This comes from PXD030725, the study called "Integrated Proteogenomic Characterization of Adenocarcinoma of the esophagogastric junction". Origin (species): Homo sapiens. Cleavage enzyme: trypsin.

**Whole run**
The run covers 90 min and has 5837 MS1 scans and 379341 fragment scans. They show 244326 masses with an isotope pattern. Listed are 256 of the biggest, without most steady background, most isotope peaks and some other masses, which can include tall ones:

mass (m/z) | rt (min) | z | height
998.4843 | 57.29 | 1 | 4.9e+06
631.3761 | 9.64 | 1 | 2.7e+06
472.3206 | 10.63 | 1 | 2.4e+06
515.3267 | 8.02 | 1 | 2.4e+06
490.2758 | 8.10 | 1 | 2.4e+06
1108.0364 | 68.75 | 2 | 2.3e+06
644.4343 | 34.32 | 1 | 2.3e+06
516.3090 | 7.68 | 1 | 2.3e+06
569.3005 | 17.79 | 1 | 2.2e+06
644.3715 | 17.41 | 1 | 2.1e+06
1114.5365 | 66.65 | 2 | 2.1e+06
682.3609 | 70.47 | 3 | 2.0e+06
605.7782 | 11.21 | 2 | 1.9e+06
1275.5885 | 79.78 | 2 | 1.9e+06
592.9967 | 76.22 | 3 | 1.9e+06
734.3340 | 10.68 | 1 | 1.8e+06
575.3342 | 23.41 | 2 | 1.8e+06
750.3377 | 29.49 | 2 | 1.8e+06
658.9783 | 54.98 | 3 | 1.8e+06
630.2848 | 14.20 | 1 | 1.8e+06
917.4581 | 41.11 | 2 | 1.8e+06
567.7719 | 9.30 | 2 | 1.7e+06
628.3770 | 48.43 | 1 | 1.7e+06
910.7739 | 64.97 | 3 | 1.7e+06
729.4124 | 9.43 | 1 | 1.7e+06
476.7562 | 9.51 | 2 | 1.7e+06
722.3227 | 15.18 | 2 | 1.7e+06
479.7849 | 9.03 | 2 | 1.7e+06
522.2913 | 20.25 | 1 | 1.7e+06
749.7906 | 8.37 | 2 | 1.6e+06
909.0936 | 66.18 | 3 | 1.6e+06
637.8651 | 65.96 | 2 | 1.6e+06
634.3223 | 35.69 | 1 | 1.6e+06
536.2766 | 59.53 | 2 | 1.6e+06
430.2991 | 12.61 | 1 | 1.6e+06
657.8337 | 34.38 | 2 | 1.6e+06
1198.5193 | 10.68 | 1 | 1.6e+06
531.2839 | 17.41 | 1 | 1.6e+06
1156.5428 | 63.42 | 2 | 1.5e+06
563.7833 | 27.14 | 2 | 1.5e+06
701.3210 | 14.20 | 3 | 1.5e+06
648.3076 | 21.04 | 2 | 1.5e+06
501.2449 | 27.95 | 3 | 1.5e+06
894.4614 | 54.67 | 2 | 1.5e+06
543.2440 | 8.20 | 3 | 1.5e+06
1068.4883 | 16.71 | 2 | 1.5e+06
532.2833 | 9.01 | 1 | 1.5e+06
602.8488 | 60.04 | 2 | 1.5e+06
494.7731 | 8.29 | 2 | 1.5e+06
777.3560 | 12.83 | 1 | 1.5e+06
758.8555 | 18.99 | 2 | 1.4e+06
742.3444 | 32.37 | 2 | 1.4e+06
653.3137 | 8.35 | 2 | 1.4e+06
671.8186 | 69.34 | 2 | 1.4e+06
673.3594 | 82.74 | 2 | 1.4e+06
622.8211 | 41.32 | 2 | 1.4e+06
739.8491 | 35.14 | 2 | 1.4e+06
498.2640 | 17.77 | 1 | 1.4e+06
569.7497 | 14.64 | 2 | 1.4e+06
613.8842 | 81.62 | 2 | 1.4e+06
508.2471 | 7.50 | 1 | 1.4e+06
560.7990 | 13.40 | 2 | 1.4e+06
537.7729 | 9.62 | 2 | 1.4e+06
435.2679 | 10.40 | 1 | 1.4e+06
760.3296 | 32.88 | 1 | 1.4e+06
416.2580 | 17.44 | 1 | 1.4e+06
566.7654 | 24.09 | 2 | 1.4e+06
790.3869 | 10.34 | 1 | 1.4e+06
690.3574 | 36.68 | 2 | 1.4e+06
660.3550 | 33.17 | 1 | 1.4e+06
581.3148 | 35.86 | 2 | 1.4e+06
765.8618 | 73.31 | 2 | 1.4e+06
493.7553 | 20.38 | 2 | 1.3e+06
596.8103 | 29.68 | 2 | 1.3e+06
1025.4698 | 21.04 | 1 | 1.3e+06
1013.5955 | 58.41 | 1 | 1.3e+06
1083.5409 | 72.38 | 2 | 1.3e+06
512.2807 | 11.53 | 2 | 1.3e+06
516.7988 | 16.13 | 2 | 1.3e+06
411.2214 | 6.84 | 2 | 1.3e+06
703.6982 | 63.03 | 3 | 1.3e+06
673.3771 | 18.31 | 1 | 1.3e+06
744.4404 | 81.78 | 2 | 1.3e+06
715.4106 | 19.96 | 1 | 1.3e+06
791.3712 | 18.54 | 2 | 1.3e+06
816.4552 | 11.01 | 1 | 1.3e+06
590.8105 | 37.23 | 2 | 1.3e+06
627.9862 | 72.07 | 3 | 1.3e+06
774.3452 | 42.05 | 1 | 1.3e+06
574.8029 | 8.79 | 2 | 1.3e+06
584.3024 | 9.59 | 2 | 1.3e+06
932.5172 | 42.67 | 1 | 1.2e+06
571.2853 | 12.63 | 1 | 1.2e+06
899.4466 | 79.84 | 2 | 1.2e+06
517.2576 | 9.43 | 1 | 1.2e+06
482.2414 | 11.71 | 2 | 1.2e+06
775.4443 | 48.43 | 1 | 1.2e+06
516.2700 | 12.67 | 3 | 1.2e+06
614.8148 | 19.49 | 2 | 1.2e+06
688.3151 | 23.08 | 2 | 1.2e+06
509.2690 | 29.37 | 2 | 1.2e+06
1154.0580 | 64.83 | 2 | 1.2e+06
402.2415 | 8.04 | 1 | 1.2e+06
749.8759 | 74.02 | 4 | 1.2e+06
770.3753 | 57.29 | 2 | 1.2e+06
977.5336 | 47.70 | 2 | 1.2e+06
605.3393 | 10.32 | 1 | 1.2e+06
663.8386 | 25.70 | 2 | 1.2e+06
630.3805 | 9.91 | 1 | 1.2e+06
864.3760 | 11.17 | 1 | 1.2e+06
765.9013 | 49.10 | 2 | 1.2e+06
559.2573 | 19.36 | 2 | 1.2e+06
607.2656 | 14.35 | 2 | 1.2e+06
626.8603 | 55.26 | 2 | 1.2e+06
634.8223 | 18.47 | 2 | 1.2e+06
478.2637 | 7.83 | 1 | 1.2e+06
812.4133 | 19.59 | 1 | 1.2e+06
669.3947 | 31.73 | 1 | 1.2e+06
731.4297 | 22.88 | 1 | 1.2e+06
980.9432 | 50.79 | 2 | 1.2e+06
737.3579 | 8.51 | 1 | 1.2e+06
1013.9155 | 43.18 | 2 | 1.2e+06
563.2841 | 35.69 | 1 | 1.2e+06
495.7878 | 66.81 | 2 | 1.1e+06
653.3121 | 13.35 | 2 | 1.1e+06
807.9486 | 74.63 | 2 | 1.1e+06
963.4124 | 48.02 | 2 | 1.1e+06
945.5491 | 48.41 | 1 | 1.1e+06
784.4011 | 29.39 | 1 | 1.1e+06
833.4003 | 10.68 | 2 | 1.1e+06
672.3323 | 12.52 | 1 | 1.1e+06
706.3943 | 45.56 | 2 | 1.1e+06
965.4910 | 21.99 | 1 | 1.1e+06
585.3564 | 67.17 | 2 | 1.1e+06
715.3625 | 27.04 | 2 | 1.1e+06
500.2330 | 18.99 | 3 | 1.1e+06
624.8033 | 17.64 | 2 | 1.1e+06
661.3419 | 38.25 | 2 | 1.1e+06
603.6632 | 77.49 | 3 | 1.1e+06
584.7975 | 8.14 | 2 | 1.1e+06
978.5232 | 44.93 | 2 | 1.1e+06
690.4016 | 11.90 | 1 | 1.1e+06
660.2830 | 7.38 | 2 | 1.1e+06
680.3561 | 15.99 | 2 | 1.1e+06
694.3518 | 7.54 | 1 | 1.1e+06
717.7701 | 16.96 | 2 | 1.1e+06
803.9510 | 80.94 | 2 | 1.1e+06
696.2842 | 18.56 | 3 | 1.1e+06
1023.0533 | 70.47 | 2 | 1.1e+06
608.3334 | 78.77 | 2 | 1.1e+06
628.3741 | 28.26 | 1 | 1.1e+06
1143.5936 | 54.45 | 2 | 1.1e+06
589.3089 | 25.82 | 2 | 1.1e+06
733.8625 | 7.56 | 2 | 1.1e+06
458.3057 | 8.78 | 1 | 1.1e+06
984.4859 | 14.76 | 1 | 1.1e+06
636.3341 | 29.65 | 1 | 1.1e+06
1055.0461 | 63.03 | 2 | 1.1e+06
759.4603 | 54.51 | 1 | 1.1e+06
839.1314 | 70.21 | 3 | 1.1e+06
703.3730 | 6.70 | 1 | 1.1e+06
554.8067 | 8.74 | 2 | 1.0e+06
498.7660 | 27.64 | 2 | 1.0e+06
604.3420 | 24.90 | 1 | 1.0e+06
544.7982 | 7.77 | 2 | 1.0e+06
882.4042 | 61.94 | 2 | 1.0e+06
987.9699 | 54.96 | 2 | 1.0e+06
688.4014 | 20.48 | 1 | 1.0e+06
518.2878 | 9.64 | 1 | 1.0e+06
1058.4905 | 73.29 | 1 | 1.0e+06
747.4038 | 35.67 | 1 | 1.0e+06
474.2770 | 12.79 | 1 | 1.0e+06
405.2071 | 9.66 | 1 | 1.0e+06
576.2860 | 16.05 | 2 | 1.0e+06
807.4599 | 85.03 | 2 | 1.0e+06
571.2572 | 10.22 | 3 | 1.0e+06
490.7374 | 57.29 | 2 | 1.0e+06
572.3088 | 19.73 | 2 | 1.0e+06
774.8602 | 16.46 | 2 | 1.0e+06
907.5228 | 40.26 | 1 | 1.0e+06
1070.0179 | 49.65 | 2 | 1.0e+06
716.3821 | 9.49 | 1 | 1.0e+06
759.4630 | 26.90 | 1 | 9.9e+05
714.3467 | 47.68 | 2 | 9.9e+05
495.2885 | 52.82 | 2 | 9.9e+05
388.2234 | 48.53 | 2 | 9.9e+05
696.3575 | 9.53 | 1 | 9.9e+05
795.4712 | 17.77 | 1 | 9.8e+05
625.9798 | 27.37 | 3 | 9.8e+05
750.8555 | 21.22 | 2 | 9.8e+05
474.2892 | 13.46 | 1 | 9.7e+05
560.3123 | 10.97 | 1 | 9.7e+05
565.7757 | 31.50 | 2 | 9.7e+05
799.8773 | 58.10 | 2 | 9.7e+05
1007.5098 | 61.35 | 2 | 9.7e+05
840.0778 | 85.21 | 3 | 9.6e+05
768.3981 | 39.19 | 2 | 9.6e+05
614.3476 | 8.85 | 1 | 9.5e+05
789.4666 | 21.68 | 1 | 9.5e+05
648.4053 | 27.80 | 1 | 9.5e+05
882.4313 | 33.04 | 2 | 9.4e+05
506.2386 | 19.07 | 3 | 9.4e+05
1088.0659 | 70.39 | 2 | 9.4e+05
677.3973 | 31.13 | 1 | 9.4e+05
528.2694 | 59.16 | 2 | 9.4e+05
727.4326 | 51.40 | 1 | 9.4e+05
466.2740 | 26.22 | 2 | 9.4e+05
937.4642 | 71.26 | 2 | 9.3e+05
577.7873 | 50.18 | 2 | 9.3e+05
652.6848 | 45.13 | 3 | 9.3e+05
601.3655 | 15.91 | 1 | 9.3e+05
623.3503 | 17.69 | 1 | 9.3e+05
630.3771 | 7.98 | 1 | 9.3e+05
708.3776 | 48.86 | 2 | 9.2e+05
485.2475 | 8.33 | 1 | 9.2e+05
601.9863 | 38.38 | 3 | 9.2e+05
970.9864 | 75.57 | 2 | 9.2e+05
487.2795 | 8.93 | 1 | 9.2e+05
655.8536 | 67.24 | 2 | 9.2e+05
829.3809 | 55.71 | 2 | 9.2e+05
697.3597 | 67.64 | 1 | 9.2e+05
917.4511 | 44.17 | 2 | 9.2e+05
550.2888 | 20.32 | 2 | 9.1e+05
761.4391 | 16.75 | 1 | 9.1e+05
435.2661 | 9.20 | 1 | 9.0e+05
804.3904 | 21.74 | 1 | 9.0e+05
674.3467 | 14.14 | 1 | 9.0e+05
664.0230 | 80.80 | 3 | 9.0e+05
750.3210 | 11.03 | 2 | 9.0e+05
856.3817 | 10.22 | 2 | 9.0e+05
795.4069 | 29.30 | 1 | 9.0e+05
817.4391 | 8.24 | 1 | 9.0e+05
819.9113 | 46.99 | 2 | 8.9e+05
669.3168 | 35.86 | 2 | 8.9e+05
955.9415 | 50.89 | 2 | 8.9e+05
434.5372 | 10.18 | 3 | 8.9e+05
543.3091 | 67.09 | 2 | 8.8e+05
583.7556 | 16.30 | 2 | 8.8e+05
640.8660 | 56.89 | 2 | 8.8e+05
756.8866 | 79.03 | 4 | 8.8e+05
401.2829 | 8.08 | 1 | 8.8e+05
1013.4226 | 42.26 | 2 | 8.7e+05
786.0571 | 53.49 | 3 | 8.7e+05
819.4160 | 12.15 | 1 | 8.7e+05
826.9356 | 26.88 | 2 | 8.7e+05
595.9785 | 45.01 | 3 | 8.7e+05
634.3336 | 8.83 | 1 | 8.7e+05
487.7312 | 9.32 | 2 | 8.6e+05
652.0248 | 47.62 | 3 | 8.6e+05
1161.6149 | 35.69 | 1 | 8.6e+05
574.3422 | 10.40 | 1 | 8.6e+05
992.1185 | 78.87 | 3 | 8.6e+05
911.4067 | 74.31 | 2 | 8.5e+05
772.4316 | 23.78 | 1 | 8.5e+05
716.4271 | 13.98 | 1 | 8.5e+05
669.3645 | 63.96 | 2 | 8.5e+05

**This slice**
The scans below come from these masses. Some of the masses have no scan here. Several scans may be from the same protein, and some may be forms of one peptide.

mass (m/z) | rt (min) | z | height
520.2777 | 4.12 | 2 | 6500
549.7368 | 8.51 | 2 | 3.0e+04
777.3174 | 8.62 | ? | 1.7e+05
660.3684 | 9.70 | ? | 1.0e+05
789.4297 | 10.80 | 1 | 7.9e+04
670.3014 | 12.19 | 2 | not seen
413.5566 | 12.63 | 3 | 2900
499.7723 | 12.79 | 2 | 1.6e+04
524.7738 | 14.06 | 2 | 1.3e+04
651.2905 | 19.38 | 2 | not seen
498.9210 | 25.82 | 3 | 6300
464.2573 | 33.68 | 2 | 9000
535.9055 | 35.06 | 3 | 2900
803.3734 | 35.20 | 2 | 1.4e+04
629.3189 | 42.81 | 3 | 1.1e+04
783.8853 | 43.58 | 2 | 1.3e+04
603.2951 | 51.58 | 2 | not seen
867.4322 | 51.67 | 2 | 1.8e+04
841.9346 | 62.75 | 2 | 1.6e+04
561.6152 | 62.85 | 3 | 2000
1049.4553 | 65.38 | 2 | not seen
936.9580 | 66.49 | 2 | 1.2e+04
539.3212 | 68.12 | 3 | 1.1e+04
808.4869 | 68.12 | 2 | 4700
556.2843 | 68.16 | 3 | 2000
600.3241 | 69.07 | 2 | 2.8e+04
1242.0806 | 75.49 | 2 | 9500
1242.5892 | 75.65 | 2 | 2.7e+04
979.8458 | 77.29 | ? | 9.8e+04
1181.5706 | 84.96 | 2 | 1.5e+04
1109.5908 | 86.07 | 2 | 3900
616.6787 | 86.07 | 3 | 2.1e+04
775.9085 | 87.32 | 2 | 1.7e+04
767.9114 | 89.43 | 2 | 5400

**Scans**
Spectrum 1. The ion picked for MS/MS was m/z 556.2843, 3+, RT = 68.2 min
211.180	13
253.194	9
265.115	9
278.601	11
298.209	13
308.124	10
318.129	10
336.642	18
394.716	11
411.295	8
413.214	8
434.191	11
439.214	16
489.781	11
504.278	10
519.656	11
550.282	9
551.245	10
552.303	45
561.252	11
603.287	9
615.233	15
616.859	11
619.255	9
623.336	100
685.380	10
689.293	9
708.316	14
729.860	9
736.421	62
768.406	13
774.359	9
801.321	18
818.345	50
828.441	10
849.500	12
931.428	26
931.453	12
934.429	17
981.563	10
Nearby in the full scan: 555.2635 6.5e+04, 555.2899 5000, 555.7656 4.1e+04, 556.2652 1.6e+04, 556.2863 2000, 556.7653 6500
Candidate: MKDWQEIIALYEK
Conf.: near certain, 99%
Lower-ranked matches: none
Labelled peaks: internal-IIA 298.209, b5-NH3^2 336.642, internal-IIAL 411.295, y3 439.214, y8^2 489.781, prec-H2O^3 550.282, y4 552.303, b4 561.252, y5 623.336, b5 689.293, y6 736.421, y12^2 768.406, b6-NH3 801.321, b6 818.345, y7 849.500, b7 931.428

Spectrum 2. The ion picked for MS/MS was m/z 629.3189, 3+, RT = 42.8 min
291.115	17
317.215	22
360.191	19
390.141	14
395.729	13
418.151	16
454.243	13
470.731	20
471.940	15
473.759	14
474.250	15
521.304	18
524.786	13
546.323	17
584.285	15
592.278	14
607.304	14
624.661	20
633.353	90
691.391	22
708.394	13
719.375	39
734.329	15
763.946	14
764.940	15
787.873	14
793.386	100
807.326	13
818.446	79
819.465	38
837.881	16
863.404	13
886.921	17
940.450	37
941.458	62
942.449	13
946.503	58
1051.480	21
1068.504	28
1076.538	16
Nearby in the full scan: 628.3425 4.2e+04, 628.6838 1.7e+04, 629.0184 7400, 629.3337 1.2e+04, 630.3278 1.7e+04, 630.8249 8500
Candidate: LSGHPNIVQFC(+57.02)SAASIGK
Conf.: very likely, 90%
Lower-ranked matches: none
Labelled peaks: y3 317.215, b7^2 360.191, internal-C(+57.02)SAA 390.141, y9^2 470.731, b9^2 473.759, b5-H2O 474.250, y6 546.323, y11^2 584.285, y7 633.353, b7 719.375, y8 793.386, b8 818.446, y17^2 886.921, y9 940.450, b9 946.503, y10-NH3 1051.480, y10 1068.504, b10-NH3 1076.538

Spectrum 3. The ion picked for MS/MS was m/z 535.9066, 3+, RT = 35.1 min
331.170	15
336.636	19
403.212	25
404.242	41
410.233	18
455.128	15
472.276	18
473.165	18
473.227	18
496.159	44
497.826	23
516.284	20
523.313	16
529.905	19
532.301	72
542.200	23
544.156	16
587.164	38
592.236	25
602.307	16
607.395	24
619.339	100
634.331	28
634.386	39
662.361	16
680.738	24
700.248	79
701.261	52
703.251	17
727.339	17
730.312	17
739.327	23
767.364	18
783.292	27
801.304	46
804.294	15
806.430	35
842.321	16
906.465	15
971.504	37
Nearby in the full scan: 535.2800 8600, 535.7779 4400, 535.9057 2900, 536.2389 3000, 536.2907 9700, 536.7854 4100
Candidate: C(+57.02)HC(+57.02)ELTWSQLSGK
Conf.: near certain, 99%
Lower-ranked matches: none
Labelled peaks: y7^2 403.212, y4 404.242, prec-H2O^3 529.905, y5 532.301, b4 587.164, y6-NH3 602.307, y6 619.339, b5 700.248, b12^2 730.312, b6-H2O 783.292, b6 801.304, y8 906.465

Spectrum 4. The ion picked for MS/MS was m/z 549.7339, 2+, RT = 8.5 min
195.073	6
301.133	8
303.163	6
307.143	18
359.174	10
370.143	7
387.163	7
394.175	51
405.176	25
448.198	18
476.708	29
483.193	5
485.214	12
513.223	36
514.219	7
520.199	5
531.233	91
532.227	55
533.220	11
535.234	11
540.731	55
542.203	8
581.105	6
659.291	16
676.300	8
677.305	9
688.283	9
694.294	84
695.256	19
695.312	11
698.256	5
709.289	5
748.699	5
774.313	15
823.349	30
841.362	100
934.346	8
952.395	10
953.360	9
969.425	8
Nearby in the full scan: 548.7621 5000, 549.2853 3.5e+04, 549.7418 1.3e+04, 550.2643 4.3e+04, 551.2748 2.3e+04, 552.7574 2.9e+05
Candidate: EQFYHSC(+57.02)K
Conf.: near certain, 99%
Lower-ranked matches: none
Labelled peaks: y2 307.143, b3-H2O 387.163, y3 394.175, b3 405.176, internal-FYH 448.198, y7^2 485.214, y4-H2O 513.223, y4 531.233, prec-H2O^2 540.731, y5 694.294, b6-H2O 774.313, y6-H2O 823.349, y6 841.362, b7-H2O 934.346, y7-NH3 952.395, y7 969.425

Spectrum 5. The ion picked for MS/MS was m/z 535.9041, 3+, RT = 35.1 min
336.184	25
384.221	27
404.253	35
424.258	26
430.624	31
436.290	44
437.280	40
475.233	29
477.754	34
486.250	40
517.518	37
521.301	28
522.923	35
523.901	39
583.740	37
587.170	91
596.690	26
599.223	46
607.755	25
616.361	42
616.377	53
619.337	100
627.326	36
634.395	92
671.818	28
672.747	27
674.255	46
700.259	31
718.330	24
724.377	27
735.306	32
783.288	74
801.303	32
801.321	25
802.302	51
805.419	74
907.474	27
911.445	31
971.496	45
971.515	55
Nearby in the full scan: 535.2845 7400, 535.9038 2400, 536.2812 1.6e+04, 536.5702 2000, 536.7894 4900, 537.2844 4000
The same precursor as scan 3 and at about the same time. The peaks in common include that scan's b4, b5, b6, y4 and y6.
Candidate: C(+57.02)HC(+57.02)ELTWSQLSGK
Conf.: very likely, 90%
Lower-ranked matches: none
Labelled peaks: y4 404.253, b4 587.170, y6 619.337, b5 700.259, b6-H2O 783.288, b6 801.303, y7 805.419

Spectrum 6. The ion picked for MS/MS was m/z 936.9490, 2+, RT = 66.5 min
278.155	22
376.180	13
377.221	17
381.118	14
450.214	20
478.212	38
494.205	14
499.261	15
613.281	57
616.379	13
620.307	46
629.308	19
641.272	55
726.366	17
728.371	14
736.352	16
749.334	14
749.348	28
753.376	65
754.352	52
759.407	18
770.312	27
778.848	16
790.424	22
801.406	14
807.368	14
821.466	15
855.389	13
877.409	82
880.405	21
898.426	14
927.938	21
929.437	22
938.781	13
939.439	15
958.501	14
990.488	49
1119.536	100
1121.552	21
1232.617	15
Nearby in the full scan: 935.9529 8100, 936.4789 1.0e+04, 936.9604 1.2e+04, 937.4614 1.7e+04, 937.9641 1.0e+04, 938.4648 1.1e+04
Candidate: LFGC(+57.02)YIELQENEVMK
Conf.: near certain, 99%
Lower-ranked matches: none
Labelled peaks: y2 278.155, y3 377.221, a4 450.214, b4 478.212, internal-GC(+57.02)YI 494.205, a5 613.281, y5 620.307, b5 641.272, a6 726.366, b6-H2O 736.352, y6 749.348, b6 754.352, y7 877.409, y14^2 880.405, prec-H2O^2 927.938, y8 990.488, y9 1119.536, y10 1232.617

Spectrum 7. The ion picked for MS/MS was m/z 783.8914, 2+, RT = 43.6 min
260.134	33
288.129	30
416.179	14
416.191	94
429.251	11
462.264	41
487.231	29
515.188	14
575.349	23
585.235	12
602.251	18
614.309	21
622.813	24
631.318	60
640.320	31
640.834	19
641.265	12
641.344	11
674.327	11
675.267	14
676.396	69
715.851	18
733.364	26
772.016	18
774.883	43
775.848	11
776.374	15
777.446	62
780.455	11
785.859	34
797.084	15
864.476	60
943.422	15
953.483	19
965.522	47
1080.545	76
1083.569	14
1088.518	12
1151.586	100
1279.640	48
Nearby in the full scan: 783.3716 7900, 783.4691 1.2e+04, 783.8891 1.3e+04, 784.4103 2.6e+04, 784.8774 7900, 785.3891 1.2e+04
Candidate: TWQADTSTTLSSIR
Conf.: near certain, 99%
Lower-ranked matches: none
Labelled peaks: b2 288.129, internal-QADT 416.179, b3 416.191, y4 462.264, b4 487.231, y5 575.349, b5-NH3 585.235, b5 602.251, y12-H2O^2 631.318, y12^2 640.320, y6 676.396, y13^2 733.364, prec-H2O^2 774.883, y7 777.446, y8 864.476, y9 965.522, y10 1080.545, y11 1151.586, y12 1279.640

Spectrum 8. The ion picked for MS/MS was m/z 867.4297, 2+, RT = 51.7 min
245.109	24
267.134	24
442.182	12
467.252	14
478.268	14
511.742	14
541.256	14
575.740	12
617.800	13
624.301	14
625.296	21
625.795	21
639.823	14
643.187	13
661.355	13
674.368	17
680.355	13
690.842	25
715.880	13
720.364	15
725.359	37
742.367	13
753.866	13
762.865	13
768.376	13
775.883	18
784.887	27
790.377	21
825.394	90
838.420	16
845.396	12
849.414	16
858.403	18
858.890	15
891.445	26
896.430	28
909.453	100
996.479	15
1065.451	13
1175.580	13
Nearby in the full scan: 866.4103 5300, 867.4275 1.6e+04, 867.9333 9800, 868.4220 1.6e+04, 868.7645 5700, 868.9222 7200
Candidate: IFHAPNASAPSSSLSTF
Conf.: very likely, 90%
Lower-ranked matches: none
Labelled peaks: y2 267.134, y4 467.252, b13-H2O^2 625.296, b13-NH3^2 625.795, b6 680.355, b14^2 690.842, b15-H2O^2 725.359, b16-H2O^2 775.883, b16^2 784.887, y8 825.394, b8 838.420, b9-H2O 891.445, y9 896.430, b9 909.453

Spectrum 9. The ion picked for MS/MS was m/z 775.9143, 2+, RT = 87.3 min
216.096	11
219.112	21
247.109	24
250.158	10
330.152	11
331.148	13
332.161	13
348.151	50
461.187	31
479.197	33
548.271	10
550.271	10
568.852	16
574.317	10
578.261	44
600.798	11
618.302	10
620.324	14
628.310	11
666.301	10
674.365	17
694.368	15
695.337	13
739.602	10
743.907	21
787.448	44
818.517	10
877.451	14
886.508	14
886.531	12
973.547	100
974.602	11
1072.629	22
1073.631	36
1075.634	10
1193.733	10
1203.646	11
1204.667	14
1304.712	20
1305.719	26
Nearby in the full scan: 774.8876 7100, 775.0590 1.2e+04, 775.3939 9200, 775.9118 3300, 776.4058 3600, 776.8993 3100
Candidate: M(+15.99)VTMVSVLEDLIGK
Conf.: near certain, 99%
Lower-ranked matches: none
Labelled peaks: a2 219.112, b2 247.109, b3-H2O 330.152, internal-VTM 332.161, b3 348.151, b4-H2O 461.187, b4 479.197, a5 550.271, b5 578.261, y6 674.365, prec-CH4SO^2 743.907, y7 787.448, b8 877.451, y8 886.531, y9 973.547, y10 1072.629, y11 1203.646, y12 1304.712, y12 iso1 1305.719

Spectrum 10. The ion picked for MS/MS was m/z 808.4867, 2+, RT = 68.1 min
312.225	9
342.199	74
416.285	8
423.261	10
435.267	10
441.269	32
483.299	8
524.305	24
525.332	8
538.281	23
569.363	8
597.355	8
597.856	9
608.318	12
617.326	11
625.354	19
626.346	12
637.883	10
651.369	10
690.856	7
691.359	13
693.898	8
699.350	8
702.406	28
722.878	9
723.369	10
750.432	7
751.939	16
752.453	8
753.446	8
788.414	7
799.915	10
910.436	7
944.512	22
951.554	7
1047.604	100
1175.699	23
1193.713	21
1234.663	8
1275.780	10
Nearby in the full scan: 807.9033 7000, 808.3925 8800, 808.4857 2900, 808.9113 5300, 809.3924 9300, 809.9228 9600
Candidate: LVEVKPSLVIDYLK
Conf.: near certain, 99%
Lower-ranked matches: none
Labelled peaks: b3 342.199, y3 423.261, b4 441.269, b9^2 483.299, y9^2 524.305, y4 538.281, b5 569.363, b11^2 597.355, b11^2 iso1 597.856, internal-PSLVID 625.354, y11^2 637.883, y5 651.369, y12-NH3^2 693.898, y12^2 702.406, y6 750.432, y13^2 751.939, b7 753.446, y9 1047.604, y10 1175.699, b11 1193.713

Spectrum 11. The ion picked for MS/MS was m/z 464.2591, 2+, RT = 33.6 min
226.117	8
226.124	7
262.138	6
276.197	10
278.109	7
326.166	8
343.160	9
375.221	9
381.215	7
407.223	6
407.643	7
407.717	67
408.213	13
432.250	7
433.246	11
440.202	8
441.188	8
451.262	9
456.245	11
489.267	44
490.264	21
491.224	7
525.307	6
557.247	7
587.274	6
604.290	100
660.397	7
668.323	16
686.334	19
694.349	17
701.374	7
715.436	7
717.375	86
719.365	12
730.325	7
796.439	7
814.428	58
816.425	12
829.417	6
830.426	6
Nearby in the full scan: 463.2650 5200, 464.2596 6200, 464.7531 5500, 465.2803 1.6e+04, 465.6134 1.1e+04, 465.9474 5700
Candidate: LPLDGGLDK
Conf.: near certain, 99%
Lower-ranked matches: none
Labelled peaks: y2 262.138, internal-LDGG 343.160, y3 375.221, y8^2 407.717, y5 489.267, y6 604.290, y7 717.375, y8 814.428

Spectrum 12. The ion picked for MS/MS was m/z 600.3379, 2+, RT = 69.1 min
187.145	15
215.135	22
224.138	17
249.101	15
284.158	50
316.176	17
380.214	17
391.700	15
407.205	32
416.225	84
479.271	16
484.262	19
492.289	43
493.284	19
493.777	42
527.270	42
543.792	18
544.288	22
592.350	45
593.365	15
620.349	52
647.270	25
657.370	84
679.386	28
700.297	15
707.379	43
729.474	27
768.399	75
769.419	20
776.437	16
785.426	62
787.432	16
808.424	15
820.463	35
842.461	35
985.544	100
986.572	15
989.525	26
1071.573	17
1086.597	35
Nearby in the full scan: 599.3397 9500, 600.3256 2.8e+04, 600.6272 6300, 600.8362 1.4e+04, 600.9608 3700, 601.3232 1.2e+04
Candidate: LTSLQLQHLF
Conf.: near certain, 99%
Lower-ranked matches: none
Labelled peaks: a2 187.145, b2 215.135, b3-H2O 284.158, y3 416.225, y8-H2O^2 484.262, internal-LQHL 492.289, y8^2 493.284, y4-NH3 527.270, y9^2 543.792, y4 544.288, y5 657.370, y6-NH3 768.399, y6 785.426, y8 985.544, y9 1086.597

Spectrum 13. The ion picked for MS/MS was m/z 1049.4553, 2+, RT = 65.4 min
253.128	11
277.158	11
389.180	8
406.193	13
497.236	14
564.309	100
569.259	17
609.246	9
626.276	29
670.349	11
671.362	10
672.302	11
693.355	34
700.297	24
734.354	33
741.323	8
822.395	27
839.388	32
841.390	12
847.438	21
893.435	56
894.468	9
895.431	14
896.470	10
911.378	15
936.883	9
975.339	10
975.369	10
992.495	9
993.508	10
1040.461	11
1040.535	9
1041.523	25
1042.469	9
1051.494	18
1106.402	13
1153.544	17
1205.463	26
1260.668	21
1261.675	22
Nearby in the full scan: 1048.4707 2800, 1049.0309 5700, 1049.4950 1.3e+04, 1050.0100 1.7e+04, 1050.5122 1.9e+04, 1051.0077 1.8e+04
Candidate: YIEYMC(+57.02)DMVAEEPITPH
Conf.: near certain, 99%
Lower-ranked matches: none
Labelled peaks: y2 253.128, b2 277.158, b3 406.193, y5 564.309, b4 569.259, a5 672.302, y6 693.355, b5 700.297, y7 822.395, y8 893.435, y15^2 911.378, b7 975.369, y9 992.495, prec-H2O^2 1040.461, b8 1106.402, b9 1205.463

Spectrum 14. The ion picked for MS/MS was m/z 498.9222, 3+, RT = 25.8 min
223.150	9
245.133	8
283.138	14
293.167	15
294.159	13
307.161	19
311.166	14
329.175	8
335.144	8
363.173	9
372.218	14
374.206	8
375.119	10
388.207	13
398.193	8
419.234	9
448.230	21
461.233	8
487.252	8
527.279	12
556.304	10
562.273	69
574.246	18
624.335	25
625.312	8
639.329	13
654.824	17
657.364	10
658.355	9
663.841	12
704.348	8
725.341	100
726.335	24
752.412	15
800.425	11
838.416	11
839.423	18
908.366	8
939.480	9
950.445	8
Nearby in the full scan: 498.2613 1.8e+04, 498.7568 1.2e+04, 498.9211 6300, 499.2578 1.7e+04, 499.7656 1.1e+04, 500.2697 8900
Candidate: APHLHTLYNIC(+57.02)R
Conf.: near certain, 99%
Lower-ranked matches: none
Labelled peaks: b6^2 329.175, y2 335.144, y5^2 363.173, internal-HLH 388.207, b4 419.234, y3 448.230, y7-H2O^2 461.233, b5 556.304, y4 562.273, b6-H2O 639.329, y10-H2O^2 654.824, y10^2 663.841, y5 725.341, b7-H2O 752.412, y6 838.416, y7 939.480

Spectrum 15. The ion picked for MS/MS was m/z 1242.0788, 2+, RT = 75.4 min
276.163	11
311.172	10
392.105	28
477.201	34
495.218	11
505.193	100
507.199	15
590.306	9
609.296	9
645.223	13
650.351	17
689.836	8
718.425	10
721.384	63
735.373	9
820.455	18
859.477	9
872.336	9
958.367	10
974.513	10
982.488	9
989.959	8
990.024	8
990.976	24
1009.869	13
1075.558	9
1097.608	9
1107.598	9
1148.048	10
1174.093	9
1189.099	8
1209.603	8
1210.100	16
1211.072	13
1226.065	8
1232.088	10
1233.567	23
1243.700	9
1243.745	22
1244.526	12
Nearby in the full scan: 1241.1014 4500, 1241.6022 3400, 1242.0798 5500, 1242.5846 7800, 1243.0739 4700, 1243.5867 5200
Candidate: M(+15.99)EDIPEEC(+57.02)ENISSLVAFENLK
Conf.: very likely, 90%
Lower-ranked matches: none
Labelled peaks: b3 392.105, a4 477.201, b4 505.193, y5 650.351, y6 721.384, y7 820.455, y17^2 989.959, y10 1107.598, prec-NH3^2 1233.567

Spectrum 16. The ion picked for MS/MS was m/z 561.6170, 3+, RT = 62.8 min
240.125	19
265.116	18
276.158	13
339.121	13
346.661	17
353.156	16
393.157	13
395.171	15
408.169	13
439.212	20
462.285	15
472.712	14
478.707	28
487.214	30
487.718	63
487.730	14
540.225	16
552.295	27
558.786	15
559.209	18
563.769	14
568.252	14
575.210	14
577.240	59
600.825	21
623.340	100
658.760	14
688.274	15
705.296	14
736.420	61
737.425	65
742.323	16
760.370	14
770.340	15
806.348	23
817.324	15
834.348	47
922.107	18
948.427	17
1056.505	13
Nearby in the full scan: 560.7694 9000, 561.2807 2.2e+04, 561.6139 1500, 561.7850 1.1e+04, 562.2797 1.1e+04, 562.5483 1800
Relative to scan 1, the neutral mass is about 16.00 Da heavier. The peaks in common include scan 1's y3, y4, y5 and y6. Shifted by that mass: that scan's b4 to 577.240, b5 to 705.296, b6 to 834.348.
Candidate: M(+15.99)KDWQEIIALYEK
Conf.: near certain, 99%
Lower-ranked matches: none
Labelled peaks: y2 276.158, b5^2 353.156, y3 439.212, y4 552.295, internal-DWQE 559.209, b4 577.240, y5 623.340, b5-NH3 688.274, b5 705.296, y6 736.420, b12-NH3^2 760.370, b6-CH4SO 770.340, a6 806.348, b6-NH3 817.324, b6 834.348

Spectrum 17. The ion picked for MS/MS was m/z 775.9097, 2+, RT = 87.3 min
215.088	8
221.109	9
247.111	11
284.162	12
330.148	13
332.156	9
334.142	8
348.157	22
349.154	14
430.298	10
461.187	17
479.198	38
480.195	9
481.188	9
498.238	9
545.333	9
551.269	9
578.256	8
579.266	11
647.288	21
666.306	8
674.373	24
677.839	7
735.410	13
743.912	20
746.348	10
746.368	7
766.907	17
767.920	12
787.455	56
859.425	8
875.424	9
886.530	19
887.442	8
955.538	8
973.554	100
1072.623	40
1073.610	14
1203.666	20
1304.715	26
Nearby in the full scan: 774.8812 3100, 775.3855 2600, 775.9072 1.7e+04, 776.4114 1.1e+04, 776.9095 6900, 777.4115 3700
Same precursor as scan 9 and at about the same time. Recurring here: scan 9's b4, y6, y7, y8, y9, y10, y11 and y12.
Candidate: M(+15.99)VTMVSVLEDLIGK
Conf.: near certain, 99%
Lower-ranked matches: none
Labelled peaks: b2 247.111, b3-CH4SO 284.162, b3-H2O 330.148, b3 348.157, y4 430.298, b4-H2O 461.187, b4 479.198, y5 545.333, b6-H2O 647.288, y6 674.373, prec-CH4SO^2 743.912, b7-H2O 746.348, prec-H2O^2 766.907, y7 787.455, y8 886.530, y9-H2O 955.538, y9 973.554, y10 1072.623, y11 1203.666, y12 1304.715

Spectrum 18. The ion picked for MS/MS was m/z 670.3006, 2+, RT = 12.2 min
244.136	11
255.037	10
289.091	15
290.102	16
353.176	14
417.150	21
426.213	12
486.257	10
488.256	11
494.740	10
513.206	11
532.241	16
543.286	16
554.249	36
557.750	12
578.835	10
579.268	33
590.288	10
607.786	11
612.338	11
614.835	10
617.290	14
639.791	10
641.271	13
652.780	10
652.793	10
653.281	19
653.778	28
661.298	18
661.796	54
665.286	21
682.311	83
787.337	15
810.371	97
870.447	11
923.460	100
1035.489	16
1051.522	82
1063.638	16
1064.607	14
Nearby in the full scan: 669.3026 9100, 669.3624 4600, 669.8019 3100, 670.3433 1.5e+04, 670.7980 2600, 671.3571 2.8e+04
Candidate: C(+57.02)QQLQQEYSR
Conf.: near certain, 99%
Lower-ranked matches: none
Labelled peaks: y2-H2O 244.136, b3 417.150, b4-NH3 513.206, y4 554.249, y9^2 590.288, b5-NH3 641.271, prec-H2O^2 661.298, prec-NH3^2 661.796, y5-NH3 665.286, y5 682.311, y6 810.371, y7 923.460, y8 1051.522

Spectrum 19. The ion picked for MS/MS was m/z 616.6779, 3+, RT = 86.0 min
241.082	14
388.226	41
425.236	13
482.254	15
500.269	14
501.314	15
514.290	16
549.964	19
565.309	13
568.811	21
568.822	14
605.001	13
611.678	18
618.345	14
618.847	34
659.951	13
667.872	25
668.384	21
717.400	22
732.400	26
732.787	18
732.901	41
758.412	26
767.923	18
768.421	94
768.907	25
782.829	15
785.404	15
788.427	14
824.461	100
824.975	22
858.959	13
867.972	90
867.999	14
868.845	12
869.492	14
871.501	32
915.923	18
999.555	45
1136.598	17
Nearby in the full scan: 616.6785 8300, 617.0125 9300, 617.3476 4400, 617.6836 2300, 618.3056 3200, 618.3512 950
Candidate: LSIAEVVHQLQEIAAAR
Conf.: near certain, 99%
Lower-ranked matches: none
Labelled peaks: y4 388.226, y5 501.314, b5 514.290, y10^2 568.811, y11^2 618.345, y12^2 667.872, y13^2 732.400, y13^2 iso1 732.901, y7 758.412, y14^2 767.923, y15^2 824.461, y16-H2O^2 858.959, y16^2 867.972, y8 871.501, y9 999.555, y10 1136.598

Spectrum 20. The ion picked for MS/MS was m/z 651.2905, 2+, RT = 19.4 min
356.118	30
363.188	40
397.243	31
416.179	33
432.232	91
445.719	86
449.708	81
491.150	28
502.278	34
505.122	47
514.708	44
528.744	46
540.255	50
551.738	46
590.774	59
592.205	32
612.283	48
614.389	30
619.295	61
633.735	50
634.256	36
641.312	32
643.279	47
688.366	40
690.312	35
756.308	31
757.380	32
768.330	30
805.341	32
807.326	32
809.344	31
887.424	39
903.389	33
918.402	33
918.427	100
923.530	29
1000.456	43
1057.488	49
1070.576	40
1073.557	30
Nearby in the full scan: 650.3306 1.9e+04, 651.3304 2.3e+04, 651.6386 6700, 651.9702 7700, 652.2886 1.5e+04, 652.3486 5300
Candidate: M(+15.99)VHIDEEMGPK
Conf.: very likely, 90%
Lower-ranked matches: none
Labelled peaks: y4 432.232, b5 612.283, y6 690.312, y7 805.341, y8 918.427

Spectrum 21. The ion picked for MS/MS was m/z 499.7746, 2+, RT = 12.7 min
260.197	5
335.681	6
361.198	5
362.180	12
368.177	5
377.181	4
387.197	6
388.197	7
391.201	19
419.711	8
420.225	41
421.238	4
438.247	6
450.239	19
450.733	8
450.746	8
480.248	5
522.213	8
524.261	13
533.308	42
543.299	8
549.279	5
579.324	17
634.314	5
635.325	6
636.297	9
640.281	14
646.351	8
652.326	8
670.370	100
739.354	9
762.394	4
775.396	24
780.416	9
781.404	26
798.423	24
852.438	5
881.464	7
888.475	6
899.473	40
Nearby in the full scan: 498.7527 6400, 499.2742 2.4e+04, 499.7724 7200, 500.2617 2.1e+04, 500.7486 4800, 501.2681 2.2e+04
Candidate: VTQHLC(+57.02)LK
Conf.: near certain, 99%
Lower-ranked matches: none
Labelled peaks: y2 260.197, y6-NH3^2 391.201, y3 420.225, y7^2 450.239, internal-HLC(+57.02)L 524.261, y4 533.308, b5 579.324, y5 670.370, b6 739.354, y6-NH3 781.404, y6 798.423, b7 852.438, y7-H2O 881.464, y7 899.473

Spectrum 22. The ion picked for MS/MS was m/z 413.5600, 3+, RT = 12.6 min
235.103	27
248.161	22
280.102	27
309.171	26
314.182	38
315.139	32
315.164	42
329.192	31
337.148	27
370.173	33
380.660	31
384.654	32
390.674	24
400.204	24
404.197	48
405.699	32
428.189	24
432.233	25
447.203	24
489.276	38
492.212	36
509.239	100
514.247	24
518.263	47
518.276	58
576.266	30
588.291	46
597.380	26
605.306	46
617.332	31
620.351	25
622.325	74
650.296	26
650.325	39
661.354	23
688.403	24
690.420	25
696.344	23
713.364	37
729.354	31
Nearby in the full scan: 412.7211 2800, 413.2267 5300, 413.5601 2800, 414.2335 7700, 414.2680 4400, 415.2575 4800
Candidate: KNHELVWQGK
Conf.: very likely, 90%
Lower-ranked matches: none
Labelled peaks: y5^2 309.171, y3-NH3 315.164, b4-NH3 492.212, b4 509.239, y4 518.276, b5-NH3 605.306, y5 617.332, b5 622.325

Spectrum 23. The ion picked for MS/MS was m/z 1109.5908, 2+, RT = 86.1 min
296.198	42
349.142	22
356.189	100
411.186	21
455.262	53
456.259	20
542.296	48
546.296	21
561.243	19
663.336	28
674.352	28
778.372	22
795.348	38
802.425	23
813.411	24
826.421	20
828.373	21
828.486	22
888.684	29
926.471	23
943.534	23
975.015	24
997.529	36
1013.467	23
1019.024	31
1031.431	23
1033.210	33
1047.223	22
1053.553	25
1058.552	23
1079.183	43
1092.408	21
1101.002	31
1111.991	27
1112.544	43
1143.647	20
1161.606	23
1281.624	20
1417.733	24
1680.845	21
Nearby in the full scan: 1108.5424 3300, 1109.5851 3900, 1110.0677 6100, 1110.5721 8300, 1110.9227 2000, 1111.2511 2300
Candidate: NIQVSPEIFQFLQQVNWK
Conf.: very likely, 90%
Lower-ranked matches: none
Labelled peaks: b3 356.189, b4 455.262, b5 542.296, y4 546.296, y5 674.352, y6 802.425

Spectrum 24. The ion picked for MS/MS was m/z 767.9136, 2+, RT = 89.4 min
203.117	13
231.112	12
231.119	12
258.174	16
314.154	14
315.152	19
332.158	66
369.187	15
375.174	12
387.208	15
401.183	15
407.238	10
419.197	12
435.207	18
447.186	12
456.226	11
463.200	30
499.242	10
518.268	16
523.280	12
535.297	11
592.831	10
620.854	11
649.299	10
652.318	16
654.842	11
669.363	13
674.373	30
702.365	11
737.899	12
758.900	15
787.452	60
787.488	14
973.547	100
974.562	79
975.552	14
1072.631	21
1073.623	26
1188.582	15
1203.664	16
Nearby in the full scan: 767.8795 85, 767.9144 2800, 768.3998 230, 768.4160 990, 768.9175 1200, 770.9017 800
Compared with scan 17, the neutral mass is about 15.99 Da lighter. The peaks in common include that scan's y6, y7, y9, y10 and y11. Moved by the same mass: that scan's b2 to 231.119, b3 to 332.158, b4 to 463.200.
Candidate: MVTMVSVLEDLIGK
Conf.: near certain, 99%
Lower-ranked matches: none
Labelled peaks: b2 231.119, b3-H2O 314.154, b3 332.158, internal-TMVS 419.197, a4 435.207, b4 463.200, b6 649.299, y6 674.373, prec-H2O^2 758.900, y7 787.452, y9 973.547, y10 1072.631, y11 1203.664

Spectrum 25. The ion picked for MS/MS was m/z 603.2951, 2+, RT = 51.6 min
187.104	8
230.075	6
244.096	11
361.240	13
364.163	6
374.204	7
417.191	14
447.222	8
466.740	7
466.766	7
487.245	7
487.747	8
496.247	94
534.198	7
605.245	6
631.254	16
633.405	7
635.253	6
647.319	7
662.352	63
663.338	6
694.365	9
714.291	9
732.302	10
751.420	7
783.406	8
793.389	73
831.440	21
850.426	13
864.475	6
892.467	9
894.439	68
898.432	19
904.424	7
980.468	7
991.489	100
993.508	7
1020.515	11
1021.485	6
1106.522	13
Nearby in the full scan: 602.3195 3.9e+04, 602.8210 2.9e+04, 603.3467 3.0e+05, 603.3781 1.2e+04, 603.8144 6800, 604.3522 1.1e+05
Candidate: VDPTMWDTIK
Conf.: near certain, 99%
Lower-ranked matches: none
Labelled peaks: a2 187.104, y3 361.240, y8-H2O^2 487.245, y8-H2O^2 iso1 487.747, y8^2 496.247, internal-TMWD 534.198, internal-PTMWD 631.254, y5 662.352, internal-PTMWDT 732.302, y6 793.389, y7 894.439, y8 991.489, y9 1106.522

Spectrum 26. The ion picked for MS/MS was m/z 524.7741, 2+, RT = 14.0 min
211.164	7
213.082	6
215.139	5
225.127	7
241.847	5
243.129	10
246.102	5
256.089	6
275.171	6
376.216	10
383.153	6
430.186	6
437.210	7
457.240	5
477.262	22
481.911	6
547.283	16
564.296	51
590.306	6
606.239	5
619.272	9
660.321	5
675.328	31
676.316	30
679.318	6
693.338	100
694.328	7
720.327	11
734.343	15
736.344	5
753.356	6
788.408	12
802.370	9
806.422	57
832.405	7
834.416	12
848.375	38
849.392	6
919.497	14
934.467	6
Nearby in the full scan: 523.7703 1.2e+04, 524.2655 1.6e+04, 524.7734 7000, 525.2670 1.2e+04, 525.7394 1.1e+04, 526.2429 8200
Candidate: ELIESTTQK
Conf.: near certain, 99%
Lower-ranked matches: none
Labelled peaks: a2 215.139, b2-H2O 225.127, b2 243.129, y2 275.171, y3 376.216, y4 477.262, y5 564.296, y6-H2O 675.328, y6-NH3 676.316, y6 693.338, y7-H2O 788.408, y7 806.422, y8 919.497

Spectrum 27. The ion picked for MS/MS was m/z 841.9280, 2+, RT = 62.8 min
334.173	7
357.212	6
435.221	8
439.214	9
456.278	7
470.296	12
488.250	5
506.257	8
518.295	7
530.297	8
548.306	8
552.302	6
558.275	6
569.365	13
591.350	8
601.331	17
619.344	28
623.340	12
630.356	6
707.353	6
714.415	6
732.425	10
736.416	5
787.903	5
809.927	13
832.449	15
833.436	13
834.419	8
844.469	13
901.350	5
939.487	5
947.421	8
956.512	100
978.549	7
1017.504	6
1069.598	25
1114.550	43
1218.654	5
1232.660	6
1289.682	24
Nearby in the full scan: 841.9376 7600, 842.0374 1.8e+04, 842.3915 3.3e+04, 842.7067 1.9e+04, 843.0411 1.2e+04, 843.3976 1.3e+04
The same neutral mass as scan 16, in a different charge state and at about the same time. The peaks in common include scan 16's y3, y4, y5 and y6.
Candidate: M(+15.99)KDWQEIIALYEK
Conf.: very likely, 90%
Lower-ranked matches: none
Labelled peaks: y3 439.214, y4 552.302, y5 623.340, y6 736.416, prec-CH4SO^2 809.927, b7 947.421, y8 978.549

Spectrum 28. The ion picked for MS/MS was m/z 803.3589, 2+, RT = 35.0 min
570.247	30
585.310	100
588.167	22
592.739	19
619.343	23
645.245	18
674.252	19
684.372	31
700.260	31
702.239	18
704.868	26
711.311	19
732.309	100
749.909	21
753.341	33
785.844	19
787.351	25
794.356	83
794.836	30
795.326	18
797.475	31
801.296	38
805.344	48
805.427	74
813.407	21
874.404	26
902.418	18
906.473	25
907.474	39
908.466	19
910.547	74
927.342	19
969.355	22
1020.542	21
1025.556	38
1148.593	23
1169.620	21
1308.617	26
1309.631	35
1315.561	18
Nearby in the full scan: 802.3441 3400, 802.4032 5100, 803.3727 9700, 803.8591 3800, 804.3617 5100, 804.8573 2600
Same neutral mass as scan 3, in a different charge state and at about the same time. The peaks in common include that scan's b5, b6, y6 and y8.
Candidate: C(+57.02)HC(+57.02)ELTWSQLSGK
Conf.: near certain, 99%
Lower-ranked matches: none
Labelled peaks: b9-H2O^2 592.739, y6 619.343, b5 700.260, prec-H2O^2 794.356, prec-NH3^2 794.836, b6 801.296, y7 805.427, y8 906.473, b7-H2O 969.355, y10 1148.593, y11 1308.617, y11 iso1 1309.631, b10 1315.561

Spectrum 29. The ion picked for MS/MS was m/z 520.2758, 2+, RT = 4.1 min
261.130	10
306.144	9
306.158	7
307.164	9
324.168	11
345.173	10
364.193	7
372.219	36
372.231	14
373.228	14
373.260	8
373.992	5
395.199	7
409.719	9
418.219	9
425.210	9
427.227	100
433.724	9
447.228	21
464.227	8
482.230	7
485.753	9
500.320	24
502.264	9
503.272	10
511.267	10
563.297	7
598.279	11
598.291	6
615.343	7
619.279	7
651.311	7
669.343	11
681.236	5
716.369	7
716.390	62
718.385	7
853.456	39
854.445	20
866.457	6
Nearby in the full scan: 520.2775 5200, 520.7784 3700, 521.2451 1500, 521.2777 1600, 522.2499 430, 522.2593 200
Candidate: SVHTDKPGAK
Conf.: near certain, 99%
Lower-ranked matches: none
Labelled peaks: b3-H2O 306.158, b3 324.168, internal-TDK 345.173, y4 372.219, y8-H2O^2 418.219, b4 425.210, y8^2 427.227, b9^2 447.228, y5 500.320, prec-H2O^2 511.267, y6 615.343, b6-NH3 651.311, y7 716.390, y8 853.456

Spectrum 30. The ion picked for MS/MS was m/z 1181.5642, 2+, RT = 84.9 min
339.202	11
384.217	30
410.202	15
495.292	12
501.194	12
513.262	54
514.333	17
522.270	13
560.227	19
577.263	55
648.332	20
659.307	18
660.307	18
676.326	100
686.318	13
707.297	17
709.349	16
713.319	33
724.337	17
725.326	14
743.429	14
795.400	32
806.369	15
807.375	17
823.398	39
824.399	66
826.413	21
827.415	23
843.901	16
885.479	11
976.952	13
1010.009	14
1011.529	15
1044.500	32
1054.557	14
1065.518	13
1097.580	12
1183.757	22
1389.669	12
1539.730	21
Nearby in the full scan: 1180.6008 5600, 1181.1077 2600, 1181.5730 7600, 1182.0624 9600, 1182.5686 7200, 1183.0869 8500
Candidate: VANVEYFPEESSALIEFFDR
Conf.: very likely, 90%
Lower-ranked matches: none
Labelled peaks: b4 384.217, b5 513.262, a6 648.332, b6-NH3 659.307, b6 676.326, y5 713.319, a7 795.400, b7-NH3 806.369, b7 823.398, y6 826.413, y14^2 843.901, y9 1097.580, y13 1539.730

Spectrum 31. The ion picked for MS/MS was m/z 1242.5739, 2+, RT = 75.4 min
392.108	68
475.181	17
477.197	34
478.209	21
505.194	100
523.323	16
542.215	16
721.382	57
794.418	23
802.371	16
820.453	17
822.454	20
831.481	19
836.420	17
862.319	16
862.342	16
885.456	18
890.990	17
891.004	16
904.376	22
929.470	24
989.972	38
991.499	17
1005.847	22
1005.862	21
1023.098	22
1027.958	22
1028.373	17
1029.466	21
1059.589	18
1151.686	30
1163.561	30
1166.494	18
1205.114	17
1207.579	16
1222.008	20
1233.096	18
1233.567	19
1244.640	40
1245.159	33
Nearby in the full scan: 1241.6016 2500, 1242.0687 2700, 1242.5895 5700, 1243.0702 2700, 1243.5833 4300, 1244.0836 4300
Candidate: M(+15.99)EDIPEEC(+57.02)ENISSLVAFENLK selected as M+1
Conf.: toss-up, 60%
Lower-ranked matches: anything else [toss-up, 40%]
Labelled peaks: b3 392.108, a4 477.197, b4 505.194, y6 721.382, y7 820.453, y17^2 989.972, prec-NH3^2 1233.567

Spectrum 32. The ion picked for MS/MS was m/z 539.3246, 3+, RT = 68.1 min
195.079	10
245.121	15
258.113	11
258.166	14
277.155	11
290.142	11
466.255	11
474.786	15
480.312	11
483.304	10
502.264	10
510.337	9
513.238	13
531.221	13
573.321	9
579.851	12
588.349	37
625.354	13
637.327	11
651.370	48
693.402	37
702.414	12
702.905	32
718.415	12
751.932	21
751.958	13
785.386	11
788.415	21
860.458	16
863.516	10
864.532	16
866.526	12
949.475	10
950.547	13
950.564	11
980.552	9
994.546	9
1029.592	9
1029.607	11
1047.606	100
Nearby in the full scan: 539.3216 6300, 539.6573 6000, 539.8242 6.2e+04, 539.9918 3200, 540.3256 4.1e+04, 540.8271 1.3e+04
The same neutral mass as scan 10, at another charge and at about the same time. Shared peaks include scan 10's b9^2, y5, y9 and y12^2.
Candidate: LVEVKPSLVIDYLK
Conf.: near certain, 99%
Lower-ranked matches: none
Labelled peaks: internal-YL 277.155, b9-NH3^2 474.786, b9^2 483.304, y10-NH3^2 579.851, y10^2 588.349, internal-PSLVID 625.354, y5 651.370, y12-H2O^2 693.402, y12^2 702.414, y13^2 751.958, y7 863.516, b8 866.526, y8 950.564, y9-H2O 1029.592, y9 1047.606

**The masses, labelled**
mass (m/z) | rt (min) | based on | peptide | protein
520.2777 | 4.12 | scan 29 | SVHTDKPGAK | PARP14
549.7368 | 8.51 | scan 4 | EQFYHSC(+57.02)K | CDK5RAP3
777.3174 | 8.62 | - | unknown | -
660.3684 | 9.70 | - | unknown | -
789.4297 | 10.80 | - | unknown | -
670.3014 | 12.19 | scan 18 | C(+57.02)QQLQQEYSR | CDK5RAP3
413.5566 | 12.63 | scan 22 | KNHELVWQGK | PARP14
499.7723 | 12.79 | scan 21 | VTQHLC(+57.02)LK | PARP14
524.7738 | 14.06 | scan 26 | ELIESTTQK | PARP14
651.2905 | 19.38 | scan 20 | M(+15.99)VHIDEEMGPK | ADNP
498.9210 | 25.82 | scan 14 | APHLHTLYNIC(+57.02)R | GAK
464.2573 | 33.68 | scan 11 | LPLDGGLDK | PARP14
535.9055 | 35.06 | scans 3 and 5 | C(+57.02)HC(+57.02)ELTWSQLSGK | PARP14
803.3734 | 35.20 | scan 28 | C(+57.02)HC(+57.02)ELTWSQLSGK | PARP14
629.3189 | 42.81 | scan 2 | LSGHPNIVQFC(+57.02)SAASIGK | GAK
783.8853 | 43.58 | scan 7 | TWQADTSTTLSSIR | PARP14
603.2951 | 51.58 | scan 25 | VDPTMWDTIK | PARP14
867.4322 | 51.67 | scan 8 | IFHAPNASAPSSSLSTF | ADNP
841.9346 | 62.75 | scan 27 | M(+15.99)KDWQEIIALYEK | CDK5RAP3
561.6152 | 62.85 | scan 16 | M(+15.99)KDWQEIIALYEK | CDK5RAP3
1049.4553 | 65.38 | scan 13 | YIEYMC(+57.02)DMVAEEPITPH | GAK
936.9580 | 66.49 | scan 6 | LFGC(+57.02)YIELQENEVMK | PARP14
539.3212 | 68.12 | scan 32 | LVEVKPSLVIDYLK | PARP14
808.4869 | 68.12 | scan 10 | LVEVKPSLVIDYLK | PARP14
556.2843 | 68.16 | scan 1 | MKDWQEIIALYEK | CDK5RAP3
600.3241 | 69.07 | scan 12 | LTSLQLQHLF | CDK5RAP3
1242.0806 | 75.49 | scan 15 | M(+15.99)EDIPEEC(+57.02)ENISSLVAFENLK | PARP14
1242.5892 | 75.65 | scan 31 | M(+15.99)EDIPEEC(+57.02)ENISSLVAFENLK selected as M+1 (uncertain) | PARP14, if the peptide is right
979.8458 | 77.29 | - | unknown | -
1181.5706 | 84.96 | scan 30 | VANVEYFPEESSALIEFFDR | PARP14
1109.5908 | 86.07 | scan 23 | NIQVSPEIFQFLQQVNWK | PARP14
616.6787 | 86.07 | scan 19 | LSIAEVVHQLQEIAAAR | GAK
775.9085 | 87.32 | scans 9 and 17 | M(+15.99)VTMVSVLEDLIGK | CDK5RAP3
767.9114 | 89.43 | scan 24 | MVTMVSVLEDLIGK | CDK5RAP3

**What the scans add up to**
- Scans 1, 4, 9, 12, 16, 17, 18, 24 and 27: 5 peptides of CDK5 regulatory subunit-associated protein 3 (CDK5RAP3, Q96JB5). These scans cover residues 94-106, 136-145, 159-166 and 398-421 of its 506 residues.
- Scans 2, 13, 14 and 19: 4 peptides of Cyclin-G-associated kinase (GAK, O14976). These scans cover residues 92-109, 304-320, 479-490 and 555-571 of its 1311 residues.
- Scans 3, 5, 6, 7, 10, 11, 15, 21, 22, 23, 25, 26, 28, 29, 30 and 32: 13 peptides of Protein mono-ADP-ribosyltransferase PARP14 (PARP14, Q460N5). These scans cover residues 71-80, 128-157, 258-277, 351-363, 382-395, 405-414, 451-459, 504-511, 535-552, 674-687, 742-751 and 768-782 of its 1801 residues. Scan 31 may belong here too.
- Scans 8 and 20: 2 peptides of Activity-dependent neuroprotector homeobox protein (ADNP, Q9H2P0). These scans cover residues 127-143 and 533-543 of its 1102 residues.